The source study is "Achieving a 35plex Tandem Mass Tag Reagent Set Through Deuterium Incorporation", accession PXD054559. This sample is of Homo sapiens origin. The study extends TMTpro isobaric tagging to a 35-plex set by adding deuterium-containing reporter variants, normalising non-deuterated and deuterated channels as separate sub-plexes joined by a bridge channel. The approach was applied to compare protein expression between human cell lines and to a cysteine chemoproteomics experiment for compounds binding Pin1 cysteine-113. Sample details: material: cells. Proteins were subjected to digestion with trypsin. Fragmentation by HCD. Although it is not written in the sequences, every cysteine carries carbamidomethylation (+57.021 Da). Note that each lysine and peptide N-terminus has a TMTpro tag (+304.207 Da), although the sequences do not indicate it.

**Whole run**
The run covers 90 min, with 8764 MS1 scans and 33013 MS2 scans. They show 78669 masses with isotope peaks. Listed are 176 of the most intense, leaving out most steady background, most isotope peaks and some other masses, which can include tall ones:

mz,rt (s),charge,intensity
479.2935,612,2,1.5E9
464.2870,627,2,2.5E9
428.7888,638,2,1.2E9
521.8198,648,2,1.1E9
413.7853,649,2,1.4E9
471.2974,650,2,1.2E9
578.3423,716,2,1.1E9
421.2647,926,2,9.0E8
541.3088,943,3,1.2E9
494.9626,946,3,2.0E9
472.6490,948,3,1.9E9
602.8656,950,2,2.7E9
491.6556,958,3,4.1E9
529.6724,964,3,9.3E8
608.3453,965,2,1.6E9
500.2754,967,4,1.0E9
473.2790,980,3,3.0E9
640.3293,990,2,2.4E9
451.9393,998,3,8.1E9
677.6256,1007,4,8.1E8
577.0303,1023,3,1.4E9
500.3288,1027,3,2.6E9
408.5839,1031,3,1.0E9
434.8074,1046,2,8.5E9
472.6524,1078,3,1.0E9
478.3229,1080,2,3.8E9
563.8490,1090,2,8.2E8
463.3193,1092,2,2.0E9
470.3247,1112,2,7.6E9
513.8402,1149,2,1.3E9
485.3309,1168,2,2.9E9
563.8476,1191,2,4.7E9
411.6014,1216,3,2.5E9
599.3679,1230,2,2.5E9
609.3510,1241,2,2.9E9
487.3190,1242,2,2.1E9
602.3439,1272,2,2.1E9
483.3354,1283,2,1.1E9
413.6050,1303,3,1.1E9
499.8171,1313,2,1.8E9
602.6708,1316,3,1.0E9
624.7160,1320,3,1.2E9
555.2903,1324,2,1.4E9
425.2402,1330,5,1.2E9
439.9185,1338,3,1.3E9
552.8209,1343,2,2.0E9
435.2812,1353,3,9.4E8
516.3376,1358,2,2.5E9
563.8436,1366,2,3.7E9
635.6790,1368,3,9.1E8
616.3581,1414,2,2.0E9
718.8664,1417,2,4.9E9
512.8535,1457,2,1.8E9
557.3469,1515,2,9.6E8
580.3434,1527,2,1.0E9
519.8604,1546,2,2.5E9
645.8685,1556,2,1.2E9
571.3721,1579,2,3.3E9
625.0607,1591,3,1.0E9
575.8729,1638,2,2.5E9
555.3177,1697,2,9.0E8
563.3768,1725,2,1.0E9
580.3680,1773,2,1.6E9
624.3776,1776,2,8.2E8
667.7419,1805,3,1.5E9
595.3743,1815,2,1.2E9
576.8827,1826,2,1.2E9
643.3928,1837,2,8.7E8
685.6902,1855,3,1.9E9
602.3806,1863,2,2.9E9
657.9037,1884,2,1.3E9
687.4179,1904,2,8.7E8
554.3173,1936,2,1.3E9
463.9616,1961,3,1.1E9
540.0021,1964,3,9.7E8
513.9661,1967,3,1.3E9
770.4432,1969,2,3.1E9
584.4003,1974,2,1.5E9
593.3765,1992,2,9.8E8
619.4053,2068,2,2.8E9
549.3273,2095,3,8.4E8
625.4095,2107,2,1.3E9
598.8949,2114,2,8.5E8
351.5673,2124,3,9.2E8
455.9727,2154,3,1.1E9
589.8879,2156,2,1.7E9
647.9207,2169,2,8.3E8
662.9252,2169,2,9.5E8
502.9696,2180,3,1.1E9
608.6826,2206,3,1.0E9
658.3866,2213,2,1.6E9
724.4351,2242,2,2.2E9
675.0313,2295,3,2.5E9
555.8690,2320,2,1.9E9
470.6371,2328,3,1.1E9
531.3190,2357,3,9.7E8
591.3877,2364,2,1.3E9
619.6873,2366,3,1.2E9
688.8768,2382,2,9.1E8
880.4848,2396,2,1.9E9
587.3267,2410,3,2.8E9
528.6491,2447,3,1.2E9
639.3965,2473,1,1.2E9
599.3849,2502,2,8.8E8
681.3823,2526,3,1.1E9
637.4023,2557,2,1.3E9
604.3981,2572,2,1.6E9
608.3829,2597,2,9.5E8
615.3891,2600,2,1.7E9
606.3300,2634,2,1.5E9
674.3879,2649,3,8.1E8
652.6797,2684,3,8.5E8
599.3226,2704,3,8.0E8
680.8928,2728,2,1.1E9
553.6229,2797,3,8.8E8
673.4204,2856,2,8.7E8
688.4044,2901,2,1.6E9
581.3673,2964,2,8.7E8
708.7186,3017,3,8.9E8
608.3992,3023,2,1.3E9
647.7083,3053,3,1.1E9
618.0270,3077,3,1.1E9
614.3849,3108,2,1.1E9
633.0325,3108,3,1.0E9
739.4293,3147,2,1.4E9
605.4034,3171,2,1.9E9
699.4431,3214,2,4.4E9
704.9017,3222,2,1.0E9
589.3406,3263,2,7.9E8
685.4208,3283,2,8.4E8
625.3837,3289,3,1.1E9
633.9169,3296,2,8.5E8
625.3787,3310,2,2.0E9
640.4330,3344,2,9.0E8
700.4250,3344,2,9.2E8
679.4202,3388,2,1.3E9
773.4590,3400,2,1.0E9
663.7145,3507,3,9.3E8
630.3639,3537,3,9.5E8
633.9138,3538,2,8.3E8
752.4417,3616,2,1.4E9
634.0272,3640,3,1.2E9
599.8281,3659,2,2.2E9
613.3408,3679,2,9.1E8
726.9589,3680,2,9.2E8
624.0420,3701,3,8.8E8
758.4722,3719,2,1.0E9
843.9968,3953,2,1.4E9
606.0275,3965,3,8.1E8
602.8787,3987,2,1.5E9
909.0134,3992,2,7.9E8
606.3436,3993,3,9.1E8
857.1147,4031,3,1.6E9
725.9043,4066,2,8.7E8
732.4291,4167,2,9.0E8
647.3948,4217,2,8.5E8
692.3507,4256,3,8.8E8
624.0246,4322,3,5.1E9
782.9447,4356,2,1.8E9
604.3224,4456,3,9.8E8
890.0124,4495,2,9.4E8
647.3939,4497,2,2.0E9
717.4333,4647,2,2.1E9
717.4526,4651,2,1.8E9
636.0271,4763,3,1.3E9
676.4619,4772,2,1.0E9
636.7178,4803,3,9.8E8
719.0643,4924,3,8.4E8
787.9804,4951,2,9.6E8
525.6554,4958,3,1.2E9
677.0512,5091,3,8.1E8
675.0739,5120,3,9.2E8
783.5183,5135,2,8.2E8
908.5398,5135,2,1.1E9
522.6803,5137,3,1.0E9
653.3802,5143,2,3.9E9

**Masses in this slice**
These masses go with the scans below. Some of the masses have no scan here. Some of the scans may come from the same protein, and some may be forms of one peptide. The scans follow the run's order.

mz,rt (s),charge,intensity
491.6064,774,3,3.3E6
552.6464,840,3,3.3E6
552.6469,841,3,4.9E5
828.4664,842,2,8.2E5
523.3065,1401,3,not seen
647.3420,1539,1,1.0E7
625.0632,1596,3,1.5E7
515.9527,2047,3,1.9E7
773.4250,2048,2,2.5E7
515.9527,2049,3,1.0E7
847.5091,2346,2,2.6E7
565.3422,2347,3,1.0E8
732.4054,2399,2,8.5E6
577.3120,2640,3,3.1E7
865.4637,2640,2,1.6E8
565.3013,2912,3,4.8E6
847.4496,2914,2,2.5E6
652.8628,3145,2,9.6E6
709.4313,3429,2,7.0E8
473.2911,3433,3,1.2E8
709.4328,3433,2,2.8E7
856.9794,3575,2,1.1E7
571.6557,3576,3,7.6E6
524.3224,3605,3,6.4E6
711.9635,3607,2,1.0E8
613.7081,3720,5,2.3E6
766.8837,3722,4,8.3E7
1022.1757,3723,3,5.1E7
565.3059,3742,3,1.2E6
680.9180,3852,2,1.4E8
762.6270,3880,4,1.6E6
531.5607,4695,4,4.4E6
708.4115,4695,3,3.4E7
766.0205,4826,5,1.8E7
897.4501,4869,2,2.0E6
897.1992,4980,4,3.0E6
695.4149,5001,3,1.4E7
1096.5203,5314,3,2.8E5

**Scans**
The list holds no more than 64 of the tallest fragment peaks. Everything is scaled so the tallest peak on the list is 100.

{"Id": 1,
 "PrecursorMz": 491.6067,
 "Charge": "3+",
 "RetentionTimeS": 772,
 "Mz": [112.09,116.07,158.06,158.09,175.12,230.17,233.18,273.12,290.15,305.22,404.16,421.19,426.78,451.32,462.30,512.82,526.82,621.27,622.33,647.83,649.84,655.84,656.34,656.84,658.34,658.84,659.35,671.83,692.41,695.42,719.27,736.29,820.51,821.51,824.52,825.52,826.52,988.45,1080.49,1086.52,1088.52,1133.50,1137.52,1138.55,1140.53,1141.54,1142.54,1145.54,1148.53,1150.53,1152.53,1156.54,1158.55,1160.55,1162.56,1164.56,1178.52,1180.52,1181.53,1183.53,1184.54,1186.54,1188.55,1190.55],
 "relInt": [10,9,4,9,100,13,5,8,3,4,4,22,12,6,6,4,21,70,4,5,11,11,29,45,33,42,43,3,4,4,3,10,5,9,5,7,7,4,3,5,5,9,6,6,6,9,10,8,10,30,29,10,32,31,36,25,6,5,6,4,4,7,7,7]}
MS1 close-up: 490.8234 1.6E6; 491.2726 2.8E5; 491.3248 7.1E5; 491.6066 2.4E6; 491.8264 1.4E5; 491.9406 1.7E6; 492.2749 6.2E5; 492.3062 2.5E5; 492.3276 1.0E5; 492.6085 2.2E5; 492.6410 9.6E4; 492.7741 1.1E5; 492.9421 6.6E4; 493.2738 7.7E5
Rank 1: KDAEMDR 99%
From: Nuclear cap-binding protein subunit 1 (NCBP1, Q09161)
Annotation: 112.09 imm. R-NH3; 158.09 y1-NH3; 175.12 y1; 273.12 y2-NH3; 290.15 y2; 305.22 intact tag; 404.16 y3-NH3; 421.19 y3; 426.78 b2++; 462.30 b3++; 526.82 b4++; 621.27 y5; 649.84 b6++; 719.27 y6-NH3; 736.29 y6

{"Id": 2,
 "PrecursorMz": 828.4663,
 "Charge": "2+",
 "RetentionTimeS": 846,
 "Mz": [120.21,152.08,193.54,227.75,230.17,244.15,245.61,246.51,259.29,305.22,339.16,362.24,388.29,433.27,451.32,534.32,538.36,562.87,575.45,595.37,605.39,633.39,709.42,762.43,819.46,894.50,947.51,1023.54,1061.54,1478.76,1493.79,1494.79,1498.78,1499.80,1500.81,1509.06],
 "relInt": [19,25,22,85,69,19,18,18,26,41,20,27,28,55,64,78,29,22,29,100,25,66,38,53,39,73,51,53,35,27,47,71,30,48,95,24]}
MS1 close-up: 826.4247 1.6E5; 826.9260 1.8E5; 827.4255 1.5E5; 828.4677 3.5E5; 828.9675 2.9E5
Rank 1: GATVEGQNGSK 99%
From: Sharpin (SHARPIN, Q9H0F6)
Annotation: 305.22 intact tag; 362.24 b1; 433.27 b2; 451.32 y1; 534.32 b3; 538.36 y2; 595.37 y3; 605.39 a4; 633.39 b4; 709.42 y4; 762.43 b5; 819.46 b6; 894.50 y6; 947.51 b7; 1023.54 y7

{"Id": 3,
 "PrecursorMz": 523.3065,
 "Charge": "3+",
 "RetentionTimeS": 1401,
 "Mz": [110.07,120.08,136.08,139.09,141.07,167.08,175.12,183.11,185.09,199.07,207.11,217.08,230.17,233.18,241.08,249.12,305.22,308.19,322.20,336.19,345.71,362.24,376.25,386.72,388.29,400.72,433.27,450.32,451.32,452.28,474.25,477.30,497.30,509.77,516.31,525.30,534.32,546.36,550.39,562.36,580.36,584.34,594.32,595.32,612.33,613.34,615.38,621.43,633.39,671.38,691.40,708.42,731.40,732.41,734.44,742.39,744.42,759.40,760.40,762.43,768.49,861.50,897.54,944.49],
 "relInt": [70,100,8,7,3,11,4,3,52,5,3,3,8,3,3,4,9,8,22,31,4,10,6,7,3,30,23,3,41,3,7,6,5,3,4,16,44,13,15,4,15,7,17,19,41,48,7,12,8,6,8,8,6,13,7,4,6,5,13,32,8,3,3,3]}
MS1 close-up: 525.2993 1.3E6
Rank 1: ATGHEFAVK 99%
From: Phosphorylase b kinase gamma catalytic chain, liver/testis isoform (PHKG2, P15735)
Annotation: 110.07 imm. H; 120.08 imm. F; 305.22 intact tag; 336.19 b4++; 376.25 b1; 400.72 b5++; 451.32 y1; 474.25 b6++; 477.30 b2; 509.77 b7++; 516.31 b3-H2O; 534.32 b3; 550.39 y2; 621.43 y3; 671.38 b4; 768.49 y4; 897.54 y5

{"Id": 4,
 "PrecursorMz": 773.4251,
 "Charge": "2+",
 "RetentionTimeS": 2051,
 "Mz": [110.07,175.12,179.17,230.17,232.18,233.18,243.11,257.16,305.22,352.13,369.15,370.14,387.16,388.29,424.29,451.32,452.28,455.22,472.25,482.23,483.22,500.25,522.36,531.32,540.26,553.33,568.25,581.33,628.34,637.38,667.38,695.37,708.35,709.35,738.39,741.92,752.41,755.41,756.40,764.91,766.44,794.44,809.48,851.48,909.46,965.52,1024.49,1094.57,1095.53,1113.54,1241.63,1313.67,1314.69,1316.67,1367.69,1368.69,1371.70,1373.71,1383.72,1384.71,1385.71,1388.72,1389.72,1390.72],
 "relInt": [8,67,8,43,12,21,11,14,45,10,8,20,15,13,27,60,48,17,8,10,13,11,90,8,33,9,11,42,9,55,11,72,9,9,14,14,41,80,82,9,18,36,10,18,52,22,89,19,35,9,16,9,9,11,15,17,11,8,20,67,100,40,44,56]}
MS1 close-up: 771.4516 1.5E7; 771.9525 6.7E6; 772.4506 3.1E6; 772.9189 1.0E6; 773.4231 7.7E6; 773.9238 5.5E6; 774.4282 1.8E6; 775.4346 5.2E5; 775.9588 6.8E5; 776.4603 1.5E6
Rank 1: FENVDDAK 99%
From: Transformer-2 protein homolog beta (TRA2B, P62995)
Annotation: 305.22 intact tag; 424.29 a1; 451.32 y1; 452.28 b1; 522.36 y2; 553.33 a2; 581.33 b2; 637.38 y3; 667.38 a3; 695.37 b3; 752.41 y4; 764.91 parent-NH3++; 766.44 a4; 794.44 b4; 851.48 y5; 909.46 b5; 965.52 y6; 1024.49 b6; 1094.57 y7; 1095.53 b7

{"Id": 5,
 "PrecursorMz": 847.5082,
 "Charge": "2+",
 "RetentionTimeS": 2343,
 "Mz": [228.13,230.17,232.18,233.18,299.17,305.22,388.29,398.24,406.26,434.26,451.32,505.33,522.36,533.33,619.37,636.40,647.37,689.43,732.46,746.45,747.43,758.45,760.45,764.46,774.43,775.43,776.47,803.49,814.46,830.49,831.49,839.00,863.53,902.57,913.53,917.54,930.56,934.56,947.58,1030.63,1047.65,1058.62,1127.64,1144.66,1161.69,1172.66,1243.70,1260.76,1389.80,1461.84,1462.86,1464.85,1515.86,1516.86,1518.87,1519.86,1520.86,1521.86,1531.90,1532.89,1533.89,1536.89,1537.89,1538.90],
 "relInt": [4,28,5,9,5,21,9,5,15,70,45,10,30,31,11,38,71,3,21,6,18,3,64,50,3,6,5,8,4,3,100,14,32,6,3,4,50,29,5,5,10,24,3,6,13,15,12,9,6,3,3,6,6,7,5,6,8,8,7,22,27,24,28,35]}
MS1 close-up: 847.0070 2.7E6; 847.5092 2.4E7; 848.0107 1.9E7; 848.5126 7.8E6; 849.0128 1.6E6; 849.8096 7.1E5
Rank 1: EVNLAVQNAK 99%
From: 4-trimethylaminobutyraldehyde dehydrogenase (ALDH9A1, P49189)
Annotation: 228.13 int NL; 299.17 int NLA; 305.22 intact tag; 398.24 int VNLA; 406.26 a1; 434.26 b1; 451.32 y1; 505.33 a2; 522.36 y2; 533.33 b2; 619.37 a3; 636.40 y3; 647.37 b3; 732.46 a4; 746.45 y4-H2O; 747.43 y4-NH3; 760.45 b4; 764.46 y4; 803.49 a5; 814.46 b5-NH3; 831.49 b5; 839.00 parent-NH3++; 863.53 y5; 902.57 a6; 913.53 b6-NH3; 917.54 y6-NH3; 930.56 b6; 934.56 y6; 1030.63 y7-NH3; 1047.65 y7; 1058.62 b7; 1144.66 y8-NH3; 1161.69 y8; 1172.66 b8; 1243.70 b9; 1260.76 y9

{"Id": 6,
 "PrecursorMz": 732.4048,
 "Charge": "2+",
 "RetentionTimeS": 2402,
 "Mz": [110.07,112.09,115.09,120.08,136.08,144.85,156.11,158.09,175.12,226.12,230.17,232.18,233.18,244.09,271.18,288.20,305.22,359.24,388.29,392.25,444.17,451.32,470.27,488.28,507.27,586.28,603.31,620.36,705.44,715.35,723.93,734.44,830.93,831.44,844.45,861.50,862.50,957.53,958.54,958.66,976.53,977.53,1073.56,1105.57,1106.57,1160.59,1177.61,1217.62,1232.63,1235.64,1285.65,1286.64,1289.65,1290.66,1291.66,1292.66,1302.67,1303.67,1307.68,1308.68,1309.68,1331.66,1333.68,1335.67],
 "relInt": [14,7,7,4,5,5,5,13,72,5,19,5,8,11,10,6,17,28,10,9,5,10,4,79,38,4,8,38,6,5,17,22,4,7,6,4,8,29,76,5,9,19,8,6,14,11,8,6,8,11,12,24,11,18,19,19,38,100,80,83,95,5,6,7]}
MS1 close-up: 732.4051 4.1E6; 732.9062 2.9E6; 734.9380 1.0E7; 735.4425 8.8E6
Rank 1: SDLIQDEALR 99%
From: E3 SUMO-protein ligase NSE2 (NSMCE2, Q96MF7)
Annotation: 112.09 imm. R-NH3; 158.09 y1-NH3; 175.12 y1; 271.18 y2-NH3; 288.20 y2; 305.22 intact tag; 359.24 y3; 392.25 b1; 444.17 int QDEA; 470.27 y4-H2O; 488.28 y4; 507.27 b2; 586.28 y5-NH3; 603.31 y5; 620.36 b3; 844.45 y7; 861.50 b5; 957.53 y8; 976.53 b6; 1105.57 b7

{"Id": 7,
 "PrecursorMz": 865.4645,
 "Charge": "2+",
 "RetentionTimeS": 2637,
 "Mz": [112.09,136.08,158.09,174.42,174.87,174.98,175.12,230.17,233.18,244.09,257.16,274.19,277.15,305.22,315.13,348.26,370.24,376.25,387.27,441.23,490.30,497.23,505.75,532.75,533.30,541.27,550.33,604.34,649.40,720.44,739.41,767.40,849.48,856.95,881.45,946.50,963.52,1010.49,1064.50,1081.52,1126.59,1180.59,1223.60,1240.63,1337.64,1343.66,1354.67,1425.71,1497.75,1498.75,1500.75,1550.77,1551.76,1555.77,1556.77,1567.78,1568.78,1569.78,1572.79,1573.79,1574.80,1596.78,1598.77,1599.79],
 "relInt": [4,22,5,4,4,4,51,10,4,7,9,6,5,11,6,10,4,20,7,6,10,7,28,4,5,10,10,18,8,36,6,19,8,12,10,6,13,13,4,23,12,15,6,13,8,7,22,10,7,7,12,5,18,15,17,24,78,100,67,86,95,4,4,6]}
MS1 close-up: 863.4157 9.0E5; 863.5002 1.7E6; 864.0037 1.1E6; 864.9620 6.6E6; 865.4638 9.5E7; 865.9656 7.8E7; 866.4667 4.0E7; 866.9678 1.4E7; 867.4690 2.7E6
Rank 1: ANNYNEAVYLVR 99%
From: Nuclear cap-binding protein subunit 1 (NCBP1, Q09161)
Annotation: 112.09 imm. R-NH3; 136.08 imm. Y; 158.09 y1-NH3; 175.12 y1; 257.16 y2-NH3; 274.19 y2; 305.22 intact tag; 315.13 int NEA; 348.26 a1; 370.24 y3-NH3; 376.25 b1; 387.27 y3; 490.30 b2; 533.30 y4-NH3; 550.33 y4; 604.34 b3; 649.40 y5; 720.44 y6; 739.41 a4; 767.40 b4; 849.48 y7; 856.95 parent-NH3++; 881.45 b5; 946.50 y8-NH3; 963.52 y8; 1010.49 b6; 1064.50 b7-NH3; 1081.52 b7; 1126.59 y9; 1180.59 b8; 1223.60 y10-NH3; 1240.63 y10; 1337.64 y11-NH3; 1343.66 b9; 1354.67 y11

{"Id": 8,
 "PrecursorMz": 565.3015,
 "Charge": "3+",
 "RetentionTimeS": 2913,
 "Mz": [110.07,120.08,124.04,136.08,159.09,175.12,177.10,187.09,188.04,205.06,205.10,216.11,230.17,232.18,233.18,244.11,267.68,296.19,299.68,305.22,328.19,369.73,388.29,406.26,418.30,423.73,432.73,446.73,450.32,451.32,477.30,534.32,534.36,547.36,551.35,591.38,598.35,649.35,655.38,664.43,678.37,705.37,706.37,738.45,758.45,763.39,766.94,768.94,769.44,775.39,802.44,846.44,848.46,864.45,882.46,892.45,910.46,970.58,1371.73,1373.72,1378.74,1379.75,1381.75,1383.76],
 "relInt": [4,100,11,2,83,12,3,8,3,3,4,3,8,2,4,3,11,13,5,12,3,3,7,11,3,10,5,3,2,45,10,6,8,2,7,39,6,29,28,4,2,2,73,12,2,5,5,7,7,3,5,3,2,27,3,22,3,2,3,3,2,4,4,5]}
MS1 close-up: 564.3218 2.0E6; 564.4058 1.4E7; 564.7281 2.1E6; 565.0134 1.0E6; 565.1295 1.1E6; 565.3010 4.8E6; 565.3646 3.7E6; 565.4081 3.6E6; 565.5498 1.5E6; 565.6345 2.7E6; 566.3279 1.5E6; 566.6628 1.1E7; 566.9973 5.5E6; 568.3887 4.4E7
Rank 1: TAGDGWFGM(ox)K 99%
From: Deoxynucleotidyltransferase terminal-interacting protein 2 (DNTTIP2, Q5QJE6)
Annotation: 120.08 imm. F; 159.09 imm. W; 177.10 int FG-CO; 205.06 int GM(ox); 205.10 int FG; 216.11 int GW-CO; 244.11 int GW; 267.68 y2-CH4SO++; 296.19 y3-CH4SO++; 299.68 y2++; 305.22 intact tag; 328.19 y3++; 406.26 b1; 451.32 y1; 477.30 b2; 534.32 b3; 534.36 y2-CH4SO; 591.38 y3-CH4SO; 598.35 y2; 649.35 b4; 655.38 y3; 678.37 a5; 706.37 b5; 738.45 y4-CH4SO; 802.44 y4; 864.45 a6; 892.45 b6

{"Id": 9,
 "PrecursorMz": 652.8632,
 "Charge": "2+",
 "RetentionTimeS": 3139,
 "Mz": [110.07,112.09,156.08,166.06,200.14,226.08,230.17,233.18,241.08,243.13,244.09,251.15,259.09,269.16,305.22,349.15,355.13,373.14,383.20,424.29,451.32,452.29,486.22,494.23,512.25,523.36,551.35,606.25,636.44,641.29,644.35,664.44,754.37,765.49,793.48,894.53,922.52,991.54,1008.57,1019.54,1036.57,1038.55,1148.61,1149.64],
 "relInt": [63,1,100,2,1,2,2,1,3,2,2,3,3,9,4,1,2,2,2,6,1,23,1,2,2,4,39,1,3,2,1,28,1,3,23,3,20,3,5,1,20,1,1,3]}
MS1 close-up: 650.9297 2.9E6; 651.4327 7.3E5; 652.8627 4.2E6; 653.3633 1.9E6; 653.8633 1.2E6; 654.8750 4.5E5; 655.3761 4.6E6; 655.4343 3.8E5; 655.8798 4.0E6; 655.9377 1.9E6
Rank 1: FVIEENLH 99%
From: Nuclear cap-binding protein subunit 1 (NCBP1, Q09161)
Annotation: 110.07 imm. H; 156.08 y1; 226.08 int EN-H2O; 241.08 int EE-H2O; 243.13 int IE; 244.09 int EN; 251.15 y2-H2O; 259.09 int EE; 269.16 y2; 305.22 intact tag; 355.13 int EEN-H2O; 373.14 int EEN; 383.20 y3; 424.29 a1; 452.29 b1; 486.22 int IEEN; 494.23 y4-H2O; 512.25 y4; 523.36 a2; 551.35 b2; 636.44 a3; 641.29 y5; 644.35 parent-NH3++; 664.44 b3; 754.37 y6; 765.49 a4; 793.48 b4; 894.53 a5; 922.52 b5; 1008.57 a6; 1019.54 b6-NH3; 1036.57 b6; 1149.64 b7

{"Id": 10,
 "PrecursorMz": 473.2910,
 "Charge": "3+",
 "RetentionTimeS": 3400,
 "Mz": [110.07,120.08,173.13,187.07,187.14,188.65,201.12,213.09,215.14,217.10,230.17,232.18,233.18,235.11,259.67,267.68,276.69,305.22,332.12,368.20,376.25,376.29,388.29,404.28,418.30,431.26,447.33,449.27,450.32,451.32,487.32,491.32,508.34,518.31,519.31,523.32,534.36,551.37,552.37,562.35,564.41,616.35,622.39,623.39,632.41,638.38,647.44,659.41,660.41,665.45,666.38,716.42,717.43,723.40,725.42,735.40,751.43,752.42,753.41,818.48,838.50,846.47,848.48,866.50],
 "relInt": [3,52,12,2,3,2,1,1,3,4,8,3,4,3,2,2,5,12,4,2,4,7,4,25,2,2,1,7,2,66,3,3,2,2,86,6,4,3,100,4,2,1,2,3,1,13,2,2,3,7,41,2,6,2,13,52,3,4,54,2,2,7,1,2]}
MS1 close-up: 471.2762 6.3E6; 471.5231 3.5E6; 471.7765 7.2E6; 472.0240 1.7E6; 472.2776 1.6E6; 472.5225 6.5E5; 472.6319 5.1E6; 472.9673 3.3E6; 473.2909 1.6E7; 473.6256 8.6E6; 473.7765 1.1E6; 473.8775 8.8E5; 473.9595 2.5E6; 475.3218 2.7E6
Rank 1: VDFSITK 85%; or none of these 15%
From: Transformer-2 protein homolog beta (TRA2B, P62995)
Annotation: 120.08 imm. F; 173.13 int SI-CO; 187.14 int IT-CO; 201.12 int SI; 215.14 int IT; 217.10 int FS-H2O; 235.11 int FS; 267.68 y2-H2O++; 276.69 y2++; 305.22 intact tag; 376.29 a1; 404.28 b1; 451.32 y1; 491.32 a2; 519.31 b2; 534.36 y2-H2O; 552.37 y2; 638.38 a3; 647.44 y3-H2O; 665.45 y3; 666.38 b3; 725.42 a4; 735.40 b4-H2O; 753.41 b4; 838.50 a5; 848.48 b5-H2O; 866.50 b5

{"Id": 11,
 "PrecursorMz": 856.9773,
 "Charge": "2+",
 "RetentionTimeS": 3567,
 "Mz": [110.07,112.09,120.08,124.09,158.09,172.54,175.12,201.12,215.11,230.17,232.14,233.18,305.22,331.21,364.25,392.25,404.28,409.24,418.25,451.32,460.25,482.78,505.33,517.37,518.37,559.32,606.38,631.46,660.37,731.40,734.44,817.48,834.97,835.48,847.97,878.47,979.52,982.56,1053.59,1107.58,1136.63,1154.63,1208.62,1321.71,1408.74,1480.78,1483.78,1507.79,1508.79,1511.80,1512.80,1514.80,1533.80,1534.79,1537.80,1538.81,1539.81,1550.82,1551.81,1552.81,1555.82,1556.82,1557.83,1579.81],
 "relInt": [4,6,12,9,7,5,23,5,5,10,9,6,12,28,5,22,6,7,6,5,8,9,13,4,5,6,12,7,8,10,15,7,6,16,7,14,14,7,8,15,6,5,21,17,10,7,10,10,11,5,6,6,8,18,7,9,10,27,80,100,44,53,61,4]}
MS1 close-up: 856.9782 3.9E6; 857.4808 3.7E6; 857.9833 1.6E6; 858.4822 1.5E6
Rank 1: SLTQTFATVEVGR 99%
From: Deoxynucleotidyltransferase terminal-interacting protein 2 (DNTTIP2, Q5QJE6)
Annotation: 112.09 imm. R-NH3; 120.08 imm. F; 158.09 y1-NH3; 175.12 y1; 215.11 y2-NH3; 232.14 y2; 305.22 intact tag; 331.21 y3; 364.25 a1; 392.25 b1; 460.25 y4; 505.33 b2; 559.32 y5; 606.38 b3; 660.37 y6; 731.40 y7; 734.44 b4; 817.48 b5-H2O; 835.48 b5; 847.97 parent-H2O++; 878.47 y8; 979.52 y9; 982.56 b6; 1053.59 b7; 1107.58 y10; 1136.63 b8-H2O; 1154.63 b8; 1208.62 y11; 1321.71 y12

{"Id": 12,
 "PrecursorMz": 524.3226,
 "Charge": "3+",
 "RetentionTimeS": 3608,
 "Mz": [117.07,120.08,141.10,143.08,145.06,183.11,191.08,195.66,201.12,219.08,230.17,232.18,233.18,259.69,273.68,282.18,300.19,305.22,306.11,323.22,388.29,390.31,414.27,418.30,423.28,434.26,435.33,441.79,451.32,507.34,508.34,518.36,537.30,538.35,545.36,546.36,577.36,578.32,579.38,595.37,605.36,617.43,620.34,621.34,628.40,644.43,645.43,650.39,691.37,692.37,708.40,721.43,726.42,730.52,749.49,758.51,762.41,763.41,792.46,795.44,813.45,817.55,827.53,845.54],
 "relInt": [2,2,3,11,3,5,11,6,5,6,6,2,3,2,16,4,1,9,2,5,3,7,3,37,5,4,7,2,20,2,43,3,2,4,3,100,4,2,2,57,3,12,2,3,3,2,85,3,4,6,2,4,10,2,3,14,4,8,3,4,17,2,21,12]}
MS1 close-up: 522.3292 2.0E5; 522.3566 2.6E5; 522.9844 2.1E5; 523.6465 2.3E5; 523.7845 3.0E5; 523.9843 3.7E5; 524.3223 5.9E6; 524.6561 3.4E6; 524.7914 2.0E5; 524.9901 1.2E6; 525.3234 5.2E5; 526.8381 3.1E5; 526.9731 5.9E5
Rank 1: IQVLSMSGK 99%
From: Mitochondrial ornithine transporter 1 (SLC25A15, Q9Y619)
Annotation: 117.07 int SG-CO; 145.06 int SG; 183.11 int LS-H2O; 191.08 int SM-CO; 201.12 int LS; 219.08 int SM; 282.18 int VLS-H2O; 300.19 int VLS; 305.22 intact tag; 306.11 int SMS; 390.31 a1; 418.30 b1; 451.32 y1; 508.34 y2; 518.36 a2; 546.36 b2; 577.36 y3-H2O; 595.37 y3; 617.43 a3; 628.40 b3-NH3; 645.43 b3; 708.40 y4-H2O; 726.42 y4; 730.52 a4; 758.51 b4; 795.44 y5-H2O; 813.45 y5; 817.55 a5; 827.53 b5-H2O; 845.54 b5

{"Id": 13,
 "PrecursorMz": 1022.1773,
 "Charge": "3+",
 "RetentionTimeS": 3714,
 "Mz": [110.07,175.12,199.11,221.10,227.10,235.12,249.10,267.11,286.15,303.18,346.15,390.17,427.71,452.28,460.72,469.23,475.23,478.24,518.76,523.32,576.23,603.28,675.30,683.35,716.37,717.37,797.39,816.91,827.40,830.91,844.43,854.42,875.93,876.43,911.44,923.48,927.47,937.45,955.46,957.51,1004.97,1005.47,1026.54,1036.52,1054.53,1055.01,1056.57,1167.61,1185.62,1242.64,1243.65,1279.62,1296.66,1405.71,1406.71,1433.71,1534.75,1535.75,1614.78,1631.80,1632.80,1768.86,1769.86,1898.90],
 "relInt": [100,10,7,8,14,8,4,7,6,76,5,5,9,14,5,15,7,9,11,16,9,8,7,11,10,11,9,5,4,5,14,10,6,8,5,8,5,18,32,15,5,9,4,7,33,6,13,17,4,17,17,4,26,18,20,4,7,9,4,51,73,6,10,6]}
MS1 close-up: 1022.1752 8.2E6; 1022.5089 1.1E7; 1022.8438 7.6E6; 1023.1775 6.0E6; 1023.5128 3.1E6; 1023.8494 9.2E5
Rank 1: FACNGTVIEHPEYGEVIQLQGDQR 99%
From: Eukaryotic translation initiation factor 1b (EIF1B, O60739) (or a close relative)
Annotation: 110.07 imm. H; 175.12 y1; 199.11 int PE-CO; 227.10 int PE; 235.12 int HP; 249.10 int EH-H2O; 267.11 int EH; 286.15 y2-NH3; 303.18 y2; 390.17 int PEY; 452.28 b1; 475.23 y4; 523.32 b2; 576.23 int PEYGE; 603.28 y5; 675.30 int PEYGEV; 683.35 b3; 716.37 y6; 717.37 b10++; 797.39 b4; 827.40 y7-NH3; 844.43 y7; 854.42 b5; 875.93 y15-H2O++; 876.43 y15-H2O++ isotope; 927.47 a6; 937.45 b6-H2O; 955.46 b6; 957.51 y8; 1004.97 b15++; 1005.47 b15++ isotope; 1026.54 a7; 1036.52 b7-H2O; 1054.53 b7; 1056.57 y9; 1167.61 b8; 1185.62 y10; 1242.64 y11; 1243.65 y11 isotope; 1296.66 b9; 1405.71 y12; 1406.71 y12 isotope; 1433.71 b10; 1534.75 y13; 1535.75 y13 isotope; 1614.78 y14-NH3; 1631.80 y14; 1632.80 y14 isotope; 1768.86 y15; 1769.86 y15 isotope

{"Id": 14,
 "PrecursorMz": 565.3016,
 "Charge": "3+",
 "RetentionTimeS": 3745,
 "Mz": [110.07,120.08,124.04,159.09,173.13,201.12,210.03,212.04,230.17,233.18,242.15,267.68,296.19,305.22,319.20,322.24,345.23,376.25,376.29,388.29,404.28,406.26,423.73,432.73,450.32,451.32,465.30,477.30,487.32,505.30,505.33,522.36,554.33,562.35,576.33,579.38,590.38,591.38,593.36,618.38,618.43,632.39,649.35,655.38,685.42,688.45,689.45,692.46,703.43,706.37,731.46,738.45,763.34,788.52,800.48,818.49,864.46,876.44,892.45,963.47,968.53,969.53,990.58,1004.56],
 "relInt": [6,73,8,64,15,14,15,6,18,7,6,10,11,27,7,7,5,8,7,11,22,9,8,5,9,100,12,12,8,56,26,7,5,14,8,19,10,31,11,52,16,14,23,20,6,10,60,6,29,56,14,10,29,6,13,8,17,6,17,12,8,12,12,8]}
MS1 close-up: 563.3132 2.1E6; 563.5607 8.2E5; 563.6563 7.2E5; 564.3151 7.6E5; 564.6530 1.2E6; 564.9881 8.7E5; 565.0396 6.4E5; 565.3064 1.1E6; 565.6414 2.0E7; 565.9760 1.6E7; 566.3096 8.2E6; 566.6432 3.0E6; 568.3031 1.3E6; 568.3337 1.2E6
The same precursor as scan 8, but 14 min later. Recurring here: scan 8's b1, b2, b4, b5, b6, y1 and y3.
Rank 1: TAGDGWFGM(ox)K 99%
From: Deoxynucleotidyltransferase terminal-interacting protein 2 (DNTTIP2, Q5QJE6)
Annotation: 120.08 imm. F; 159.09 imm. W; 305.22 intact tag; 406.26 b1; 451.32 y1; 477.30 b2; 591.38 y3-CH4SO; 649.35 b4; 655.38 y3; 706.37 b5; 738.45 y4-CH4SO; 864.46 a6; 892.45 b6

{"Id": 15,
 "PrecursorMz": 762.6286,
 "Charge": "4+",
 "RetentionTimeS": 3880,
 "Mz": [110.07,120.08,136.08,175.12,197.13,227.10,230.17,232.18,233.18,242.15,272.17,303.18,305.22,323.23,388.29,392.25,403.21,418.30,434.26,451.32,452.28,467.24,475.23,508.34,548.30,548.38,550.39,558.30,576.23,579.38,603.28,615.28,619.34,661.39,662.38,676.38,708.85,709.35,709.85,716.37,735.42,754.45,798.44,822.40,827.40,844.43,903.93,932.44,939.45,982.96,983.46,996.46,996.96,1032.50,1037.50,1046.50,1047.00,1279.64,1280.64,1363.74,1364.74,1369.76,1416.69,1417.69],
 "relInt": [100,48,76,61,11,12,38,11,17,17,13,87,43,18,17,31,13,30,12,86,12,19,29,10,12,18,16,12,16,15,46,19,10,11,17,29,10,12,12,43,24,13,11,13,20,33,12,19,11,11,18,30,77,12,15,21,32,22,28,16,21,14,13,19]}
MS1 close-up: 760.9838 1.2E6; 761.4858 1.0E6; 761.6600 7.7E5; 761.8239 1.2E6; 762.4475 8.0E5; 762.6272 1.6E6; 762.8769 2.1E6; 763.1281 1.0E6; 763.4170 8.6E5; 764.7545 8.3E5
Rank 1: FACN(-nh3)GTVIEHPEYGEVIQLQGDQR 35%; or none of these 65%
From: Eukaryotic translation initiation factor 1b (EIF1B, O60739) (or a close relative), if the peptide is right
Annotation: 110.07 imm. H; 120.08 imm. F; 136.08 imm. Y; 175.12 y1; 303.18 y2; 305.22 intact tag; 452.28 b1; 475.23 y4; 576.23 int PEYGE; 603.28 y5; 708.85 b10++; 709.35 b10++ isotope; 709.85 b10++ 2nd isotope; 716.37 y6; 827.40 y7-NH3; 844.43 y7; 996.46 b15++; 1037.50 b7; 1279.64 b9; 1280.64 b9 isotope; 1416.69 b10; 1417.69 b10 isotope

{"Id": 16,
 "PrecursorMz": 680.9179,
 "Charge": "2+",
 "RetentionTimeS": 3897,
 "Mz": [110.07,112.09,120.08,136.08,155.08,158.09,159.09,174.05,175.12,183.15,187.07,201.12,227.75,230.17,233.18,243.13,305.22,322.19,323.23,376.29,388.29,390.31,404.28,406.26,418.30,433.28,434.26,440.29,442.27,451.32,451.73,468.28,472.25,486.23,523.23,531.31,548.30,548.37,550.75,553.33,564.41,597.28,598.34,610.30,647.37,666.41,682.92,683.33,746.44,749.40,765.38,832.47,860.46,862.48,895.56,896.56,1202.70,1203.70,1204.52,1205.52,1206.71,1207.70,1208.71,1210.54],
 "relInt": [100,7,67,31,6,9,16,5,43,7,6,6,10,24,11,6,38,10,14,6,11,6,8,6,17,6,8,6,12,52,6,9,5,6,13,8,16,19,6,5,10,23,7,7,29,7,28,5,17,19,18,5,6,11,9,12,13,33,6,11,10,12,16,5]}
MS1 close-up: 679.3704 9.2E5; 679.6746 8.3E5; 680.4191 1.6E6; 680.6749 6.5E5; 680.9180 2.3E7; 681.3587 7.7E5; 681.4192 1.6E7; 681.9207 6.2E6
Rank 1: no confident match

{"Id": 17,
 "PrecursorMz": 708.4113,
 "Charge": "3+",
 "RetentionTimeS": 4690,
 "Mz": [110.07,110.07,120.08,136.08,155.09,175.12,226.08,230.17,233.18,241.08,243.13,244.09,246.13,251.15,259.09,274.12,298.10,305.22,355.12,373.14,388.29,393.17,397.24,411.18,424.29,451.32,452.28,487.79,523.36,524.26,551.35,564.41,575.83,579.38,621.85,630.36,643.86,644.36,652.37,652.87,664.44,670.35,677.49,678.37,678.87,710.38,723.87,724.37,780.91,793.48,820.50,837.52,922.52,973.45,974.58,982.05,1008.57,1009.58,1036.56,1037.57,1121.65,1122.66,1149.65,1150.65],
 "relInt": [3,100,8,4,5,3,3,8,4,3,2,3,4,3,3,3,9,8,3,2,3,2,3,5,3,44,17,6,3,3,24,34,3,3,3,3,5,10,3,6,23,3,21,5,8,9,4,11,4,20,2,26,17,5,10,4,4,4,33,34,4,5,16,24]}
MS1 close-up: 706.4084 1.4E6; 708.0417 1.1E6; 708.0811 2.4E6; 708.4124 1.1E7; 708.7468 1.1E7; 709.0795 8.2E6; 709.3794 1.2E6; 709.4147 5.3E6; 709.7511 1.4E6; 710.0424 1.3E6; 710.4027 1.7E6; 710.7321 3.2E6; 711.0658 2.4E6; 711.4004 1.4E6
Against scan 9, the neutral mass is about 818.50 Da heavier. The peaks in common include scan 9's b1, b2, b3, b4, b5, b6 and b7. Moved by the same mass: scan 9's y1 to 974.58 (y5 here).
Rank 1: FVIEENLHCIIK 99%
From: Nuclear cap-binding protein subunit 1 (NCBP1, Q09161)
Annotation: 110.07 imm. H; 120.08 imm. F; 226.08 int EN-H2O; 241.08 int EE-H2O; 243.13 int IE; 244.09 int EN; 246.13 int CI-CO; 251.15 int LH; 259.09 int EE; 274.12 int CI; 298.10 int HC; 305.22 intact tag; 355.12 int EEN-H2O; 373.14 int EEN; 411.18 int LHC; 424.29 a1; 451.32 y1; 452.28 b1; 487.79 y5++; 523.36 a2; 524.26 int LHCI; 551.35 b2; 564.41 y2; 643.86 b8++; 664.44 b3; 677.49 y3; 723.87 b9++; 793.48 b4; 820.50 y4-NH3; 837.52 y4; 922.52 b5; 974.58 y5; 1008.57 a6; 1009.58 a6 isotope; 1036.56 b6; 1037.57 b6 isotope; 1121.65 a7; 1122.66 a7 isotope; 1149.65 b7

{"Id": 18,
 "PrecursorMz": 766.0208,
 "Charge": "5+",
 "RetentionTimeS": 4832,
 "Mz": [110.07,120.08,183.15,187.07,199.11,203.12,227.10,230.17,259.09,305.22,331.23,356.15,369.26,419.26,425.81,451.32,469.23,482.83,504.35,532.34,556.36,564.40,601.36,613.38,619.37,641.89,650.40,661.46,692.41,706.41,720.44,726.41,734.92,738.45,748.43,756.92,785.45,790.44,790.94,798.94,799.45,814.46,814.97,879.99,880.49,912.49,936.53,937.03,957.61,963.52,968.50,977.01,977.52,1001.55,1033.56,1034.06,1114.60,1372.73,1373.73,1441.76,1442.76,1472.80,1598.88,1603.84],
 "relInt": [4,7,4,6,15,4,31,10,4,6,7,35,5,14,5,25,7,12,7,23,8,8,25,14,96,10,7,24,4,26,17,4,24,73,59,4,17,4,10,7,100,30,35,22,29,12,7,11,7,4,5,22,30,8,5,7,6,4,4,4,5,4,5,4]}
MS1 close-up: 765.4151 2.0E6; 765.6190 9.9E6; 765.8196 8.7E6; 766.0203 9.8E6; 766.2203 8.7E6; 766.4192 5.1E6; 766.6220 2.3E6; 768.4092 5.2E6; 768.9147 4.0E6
Rank 1: KLNFNGEGEPEELMVDNWRPAQPLK picked at isotope +2 95%
From: Carbonic anhydrase 2 (CA2, P00918)
Annotation: 120.08 imm. F; 305.22 intact tag; 331.23 y3++; 356.15 int EPE; 369.26 b1++; 425.81 b2++; 451.32 y1; 469.23 int PEEL; 482.83 b3++; 556.36 b4++; 564.40 y2; 613.38 b5++; 641.89 b6++; 650.40 y8++; 661.46 y3; 706.41 b7++; 726.41 b8-NH3++; 734.92 b8++; 790.44 b9-H2O++; 790.94 b9-NH3++; 799.45 b9++; 814.46 y11++; 814.97 y11++ isotope; 879.99 y12++; 880.49 y12++ isotope; 912.49 b11++; 936.53 y13++; 937.03 y13++ isotope; 957.61 y6; 968.50 b12-NH3++; 977.01 b12++; 977.52 b12++ isotope; 1033.56 b13++; 1034.06 b13++ isotope

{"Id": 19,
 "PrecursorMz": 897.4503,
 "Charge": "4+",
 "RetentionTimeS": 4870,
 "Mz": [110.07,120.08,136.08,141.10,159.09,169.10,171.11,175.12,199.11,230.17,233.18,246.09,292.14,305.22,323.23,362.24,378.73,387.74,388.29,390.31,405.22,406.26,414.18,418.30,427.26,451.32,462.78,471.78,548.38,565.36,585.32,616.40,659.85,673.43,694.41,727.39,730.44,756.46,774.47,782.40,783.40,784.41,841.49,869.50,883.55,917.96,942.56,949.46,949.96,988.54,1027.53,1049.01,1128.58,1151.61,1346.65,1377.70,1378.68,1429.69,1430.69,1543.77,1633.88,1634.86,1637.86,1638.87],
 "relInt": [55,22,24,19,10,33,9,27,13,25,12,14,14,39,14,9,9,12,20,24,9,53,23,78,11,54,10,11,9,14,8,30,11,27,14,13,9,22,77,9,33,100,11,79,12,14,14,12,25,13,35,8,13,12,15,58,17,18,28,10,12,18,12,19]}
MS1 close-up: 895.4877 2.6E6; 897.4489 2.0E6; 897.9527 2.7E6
Rank 1: TPIGTPAMNMATPTPGHIM(ox)SMTPEQLQAWR picked at isotope +1 80%; or none of these 20%
From: Splicing factor 3B subunit 1 (SF3B1, O75533), if the peptide is right
Annotation: 110.07 imm. H; 159.09 imm. W; 175.12 y1; 292.14 int PGH; 305.22 intact tag; 405.22 int PGHI; 406.26 b1; 414.18 int PAMN; 616.40 b3; 673.43 b4; 756.46 b5-H2O; 774.47 b5; 784.41 y6-NH3; 942.56 b7; 949.46 y16++; 949.96 y16++ isotope; 1027.53 y8; 1128.58 y9; 1346.65 y11; 1429.69 y12-CH4SO; 1430.69 y12-CH4SO isotope

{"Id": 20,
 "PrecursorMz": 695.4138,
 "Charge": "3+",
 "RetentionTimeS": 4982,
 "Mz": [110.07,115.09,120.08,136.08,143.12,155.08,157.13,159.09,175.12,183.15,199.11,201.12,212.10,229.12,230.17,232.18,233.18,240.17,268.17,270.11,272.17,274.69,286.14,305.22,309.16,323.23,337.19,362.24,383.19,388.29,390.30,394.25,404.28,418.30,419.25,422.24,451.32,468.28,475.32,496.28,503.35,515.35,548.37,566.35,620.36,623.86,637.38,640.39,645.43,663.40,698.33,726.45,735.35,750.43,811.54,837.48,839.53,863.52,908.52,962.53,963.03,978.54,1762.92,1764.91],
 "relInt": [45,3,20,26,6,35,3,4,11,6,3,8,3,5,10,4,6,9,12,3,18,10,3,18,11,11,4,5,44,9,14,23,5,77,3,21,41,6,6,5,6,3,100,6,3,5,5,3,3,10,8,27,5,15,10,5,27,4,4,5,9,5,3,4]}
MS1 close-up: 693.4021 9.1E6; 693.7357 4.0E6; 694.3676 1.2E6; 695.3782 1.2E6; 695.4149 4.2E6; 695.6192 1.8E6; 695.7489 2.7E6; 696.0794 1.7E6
Rank 1: LPPGGIPGIDLSDPK 80%; or LPPGGLPGIDLSDPK 20%
From: Transcriptional repressor protein YY1 (YY1, P25490) (or a close relative)
Annotation, taking the likeliest candidate: 155.08 int PG; 201.12 int LS; 212.10 int PGG; 229.12 int ID; 268.17 int GIP; 274.69 y2++; 286.14 int GID; 305.22 intact tag; 309.16 int PPGG; 383.19 int PGID; 390.30 a1; 418.30 b1; 422.24 int PPGGI; 451.32 y1; 496.28 int PGIDL; 515.35 b2; 548.37 y2; 663.40 y3; 726.45 b5; 750.43 y4; 811.54 a6; 839.53 b6; 863.52 y5; 978.54 y6

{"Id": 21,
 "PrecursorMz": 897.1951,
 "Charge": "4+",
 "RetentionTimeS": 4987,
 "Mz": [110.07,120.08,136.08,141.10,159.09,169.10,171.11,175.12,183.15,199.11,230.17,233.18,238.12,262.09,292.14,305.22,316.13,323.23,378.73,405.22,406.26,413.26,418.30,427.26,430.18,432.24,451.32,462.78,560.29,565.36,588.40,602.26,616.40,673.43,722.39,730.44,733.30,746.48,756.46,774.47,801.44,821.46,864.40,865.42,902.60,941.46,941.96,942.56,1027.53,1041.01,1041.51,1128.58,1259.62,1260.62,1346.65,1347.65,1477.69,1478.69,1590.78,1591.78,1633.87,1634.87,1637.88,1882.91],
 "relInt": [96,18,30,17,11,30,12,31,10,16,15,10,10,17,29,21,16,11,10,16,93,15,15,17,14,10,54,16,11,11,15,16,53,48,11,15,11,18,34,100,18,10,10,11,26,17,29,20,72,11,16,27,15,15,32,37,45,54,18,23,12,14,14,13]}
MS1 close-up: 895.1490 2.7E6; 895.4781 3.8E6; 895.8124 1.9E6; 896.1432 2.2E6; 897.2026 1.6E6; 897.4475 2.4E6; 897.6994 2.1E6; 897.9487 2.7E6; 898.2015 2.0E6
Rank 1: TPIGTPAM(ox)NMATPTPGHIMSMTPEQLQAWR 60%; or TPIGTPAMNM(ox)ATPTPGHIMSMTPEQLQAWR 40%
From: Splicing factor 3B subunit 1 (SF3B1, O75533)
Annotation, taking the likeliest candidate: 110.07 imm. H; 141.10 int PA-CO; 159.09 imm. W; 169.10 int PA; 171.11 int IG; 175.12 y1; 199.11 int TP; 262.09 int M(ox)N; 292.14 int PGH; 305.22 intact tag; 316.13 int PAM(ox); 405.22 int PGHI; 406.26 b1; 430.18 int PAM(ox)N; 432.24 y3; 560.29 y4; 588.40 a3; 616.40 b3; 673.43 b4; 746.48 a5; 756.46 b5-H2O; 774.47 b5; 801.44 y6; 941.46 y16++; 941.96 y16++ isotope; 942.56 b7; 1027.53 y8; 1128.58 y9; 1259.62 y10; 1260.62 y10 isotope; 1346.65 y11; 1347.65 y11 isotope; 1477.69 y12; 1478.69 y12 isotope; 1590.78 y13; 1591.78 y13 isotope

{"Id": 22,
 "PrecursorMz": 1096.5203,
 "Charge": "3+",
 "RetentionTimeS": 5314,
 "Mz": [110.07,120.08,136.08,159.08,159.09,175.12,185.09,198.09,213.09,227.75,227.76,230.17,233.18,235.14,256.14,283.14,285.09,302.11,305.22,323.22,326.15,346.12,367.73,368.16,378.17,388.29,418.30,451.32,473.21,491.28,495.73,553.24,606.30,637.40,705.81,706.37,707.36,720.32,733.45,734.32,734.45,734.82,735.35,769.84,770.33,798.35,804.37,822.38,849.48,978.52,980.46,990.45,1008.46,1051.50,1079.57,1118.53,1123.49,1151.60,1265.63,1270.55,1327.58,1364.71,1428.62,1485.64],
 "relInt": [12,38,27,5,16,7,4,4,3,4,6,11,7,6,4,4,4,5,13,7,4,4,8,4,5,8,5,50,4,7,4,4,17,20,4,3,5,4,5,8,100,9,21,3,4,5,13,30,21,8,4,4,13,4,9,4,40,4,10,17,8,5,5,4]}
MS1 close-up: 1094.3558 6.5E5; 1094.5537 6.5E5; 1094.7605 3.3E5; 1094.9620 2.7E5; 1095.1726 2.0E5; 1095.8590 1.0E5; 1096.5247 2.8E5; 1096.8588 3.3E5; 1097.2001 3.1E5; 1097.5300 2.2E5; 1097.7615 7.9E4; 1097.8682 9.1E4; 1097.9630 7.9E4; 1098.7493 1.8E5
Rank 1: GEDESWDFGTGAGFYVDATEDPWK 99%
From: S-formylglutathione hydrolase (ESD, P10768)
Annotation: 120.08 imm. F; 136.08 imm. Y; 159.08 int GT; 159.09 imm. W; 185.09 int DP-CO; 213.09 int DP; 302.11 int WD; 305.22 intact tag; 346.12 int TED; 367.73 y3++; 368.16 int GFY; 378.17 int YVD; 451.32 y1; 491.28 b2; 606.30 b3; 637.40 y2; 707.36 a4; 734.45 y3; 735.35 b4; 804.37 b5-H2O; 822.38 b5; 849.48 y4; 978.52 y5; 980.46 a6; 990.45 b6-H2O; 1008.46 b6; 1079.57 y6; 1123.49 b7; 1265.63 y8; 1270.55 b8; 1327.58 b9; 1364.71 y9; 1428.62 b10; 1485.64 b11

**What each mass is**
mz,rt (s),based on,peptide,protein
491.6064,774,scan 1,KDAEMDR,NCBP1
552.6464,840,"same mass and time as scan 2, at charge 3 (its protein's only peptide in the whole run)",GATVEGQNGSK,SHARPIN (rests on one peptide)
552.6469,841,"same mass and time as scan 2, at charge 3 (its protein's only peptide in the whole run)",GATVEGQNGSK,SHARPIN (rests on one peptide)
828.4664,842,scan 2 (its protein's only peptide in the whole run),GATVEGQNGSK,SHARPIN (rests on one peptide)
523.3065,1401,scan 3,ATGHEFAVK,PHKG2
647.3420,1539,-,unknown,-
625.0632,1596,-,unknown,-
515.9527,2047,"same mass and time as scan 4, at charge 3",FENVDDAK,TRA2B
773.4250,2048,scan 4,FENVDDAK,TRA2B
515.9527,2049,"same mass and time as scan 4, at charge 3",FENVDDAK,TRA2B
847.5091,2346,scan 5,EVNLAVQNAK,ALDH9A1
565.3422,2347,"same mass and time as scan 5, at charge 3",EVNLAVQNAK,ALDH9A1
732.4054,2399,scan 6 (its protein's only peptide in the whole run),SDLIQDEALR,NSMCE2 (rests on one peptide)
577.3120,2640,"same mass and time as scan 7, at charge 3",ANNYNEAVYLVR,NCBP1
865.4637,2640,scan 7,ANNYNEAVYLVR,NCBP1
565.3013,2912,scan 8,TAGDGWFGM(ox)K,DNTTIP2
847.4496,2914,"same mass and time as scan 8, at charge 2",TAGDGWFGM(ox)K,DNTTIP2
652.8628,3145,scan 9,FVIEENLH,NCBP1
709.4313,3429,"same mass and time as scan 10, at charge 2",VDFSITK,TRA2B
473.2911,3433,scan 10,VDFSITK,TRA2B
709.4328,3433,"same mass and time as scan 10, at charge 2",VDFSITK,TRA2B
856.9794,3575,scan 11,SLTQTFATVEVGR,DNTTIP2
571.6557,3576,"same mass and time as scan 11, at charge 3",SLTQTFATVEVGR,DNTTIP2
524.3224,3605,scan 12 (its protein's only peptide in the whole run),IQVLSMSGK,SLC25A15 (rests on one peptide)
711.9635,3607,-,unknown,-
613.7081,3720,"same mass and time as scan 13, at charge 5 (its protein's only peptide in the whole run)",FACNGTVIEHPEYGEVIQLQGDQR,EIF1B (or a close relative) (rests on one peptide)
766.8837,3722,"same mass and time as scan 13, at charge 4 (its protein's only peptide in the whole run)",FACNGTVIEHPEYGEVIQLQGDQR,EIF1B (or a close relative) (rests on one peptide)
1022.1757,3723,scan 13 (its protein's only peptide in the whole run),FACNGTVIEHPEYGEVIQLQGDQR,EIF1B (or a close relative) (rests on one peptide)
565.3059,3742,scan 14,TAGDGWFGM(ox)K,DNTTIP2
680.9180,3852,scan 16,unknown,-
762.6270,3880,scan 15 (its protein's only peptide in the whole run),FACN(-nh3)GTVIEHPEYGEVIQLQGDQR (only a guess),"EIF1B (or a close relative), if the peptide is right (rests on one peptide)"
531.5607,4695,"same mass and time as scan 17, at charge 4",FVIEENLHCIIK,NCBP1
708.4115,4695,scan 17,FVIEENLHCIIK,NCBP1
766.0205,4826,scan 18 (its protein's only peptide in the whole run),KLNFNGEGEPEELMVDNWRPAQPLK picked at isotope +2,CA2 (rests on one peptide)
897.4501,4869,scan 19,TPIGTPAMNMATPTPGHIM(ox)SMTPEQLQAWR picked at isotope +1 (uncertain),"SF3B1, if the peptide is right"
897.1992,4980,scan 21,TPIGTPAM(ox)NMATPTPGHIMSMTPEQLQAWR (site uncertain),SF3B1
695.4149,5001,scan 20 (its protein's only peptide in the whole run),LPPGGIPGIDLSDPK (I or L uncertain),YY1 (or a close relative) (rests on one peptide)
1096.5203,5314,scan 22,GEDESWDFGTGAGFYVDATEDPWK,ESD

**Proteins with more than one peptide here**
- Scans 1, 7, 9 and 17: 4 peptides of Nuclear cap-binding protein subunit 1 (NCBP1, Q09161). These scans cover residues 118-129, 188-194 and 312-323 of its 790 residues.
- Scans 4 and 10: 2 peptides of Transformer-2 protein homolog beta (TRA2B, P62995). These scans cover residues 166-173 and 191-197 of its 288 residues.
- Scans 8, 11 and 14: 2 peptides of Deoxynucleotidyltransferase terminal-interacting protein 2 (DNTTIP2, Q5QJE6). These scans cover residues 362-374 and 640-649 of its 756 residues.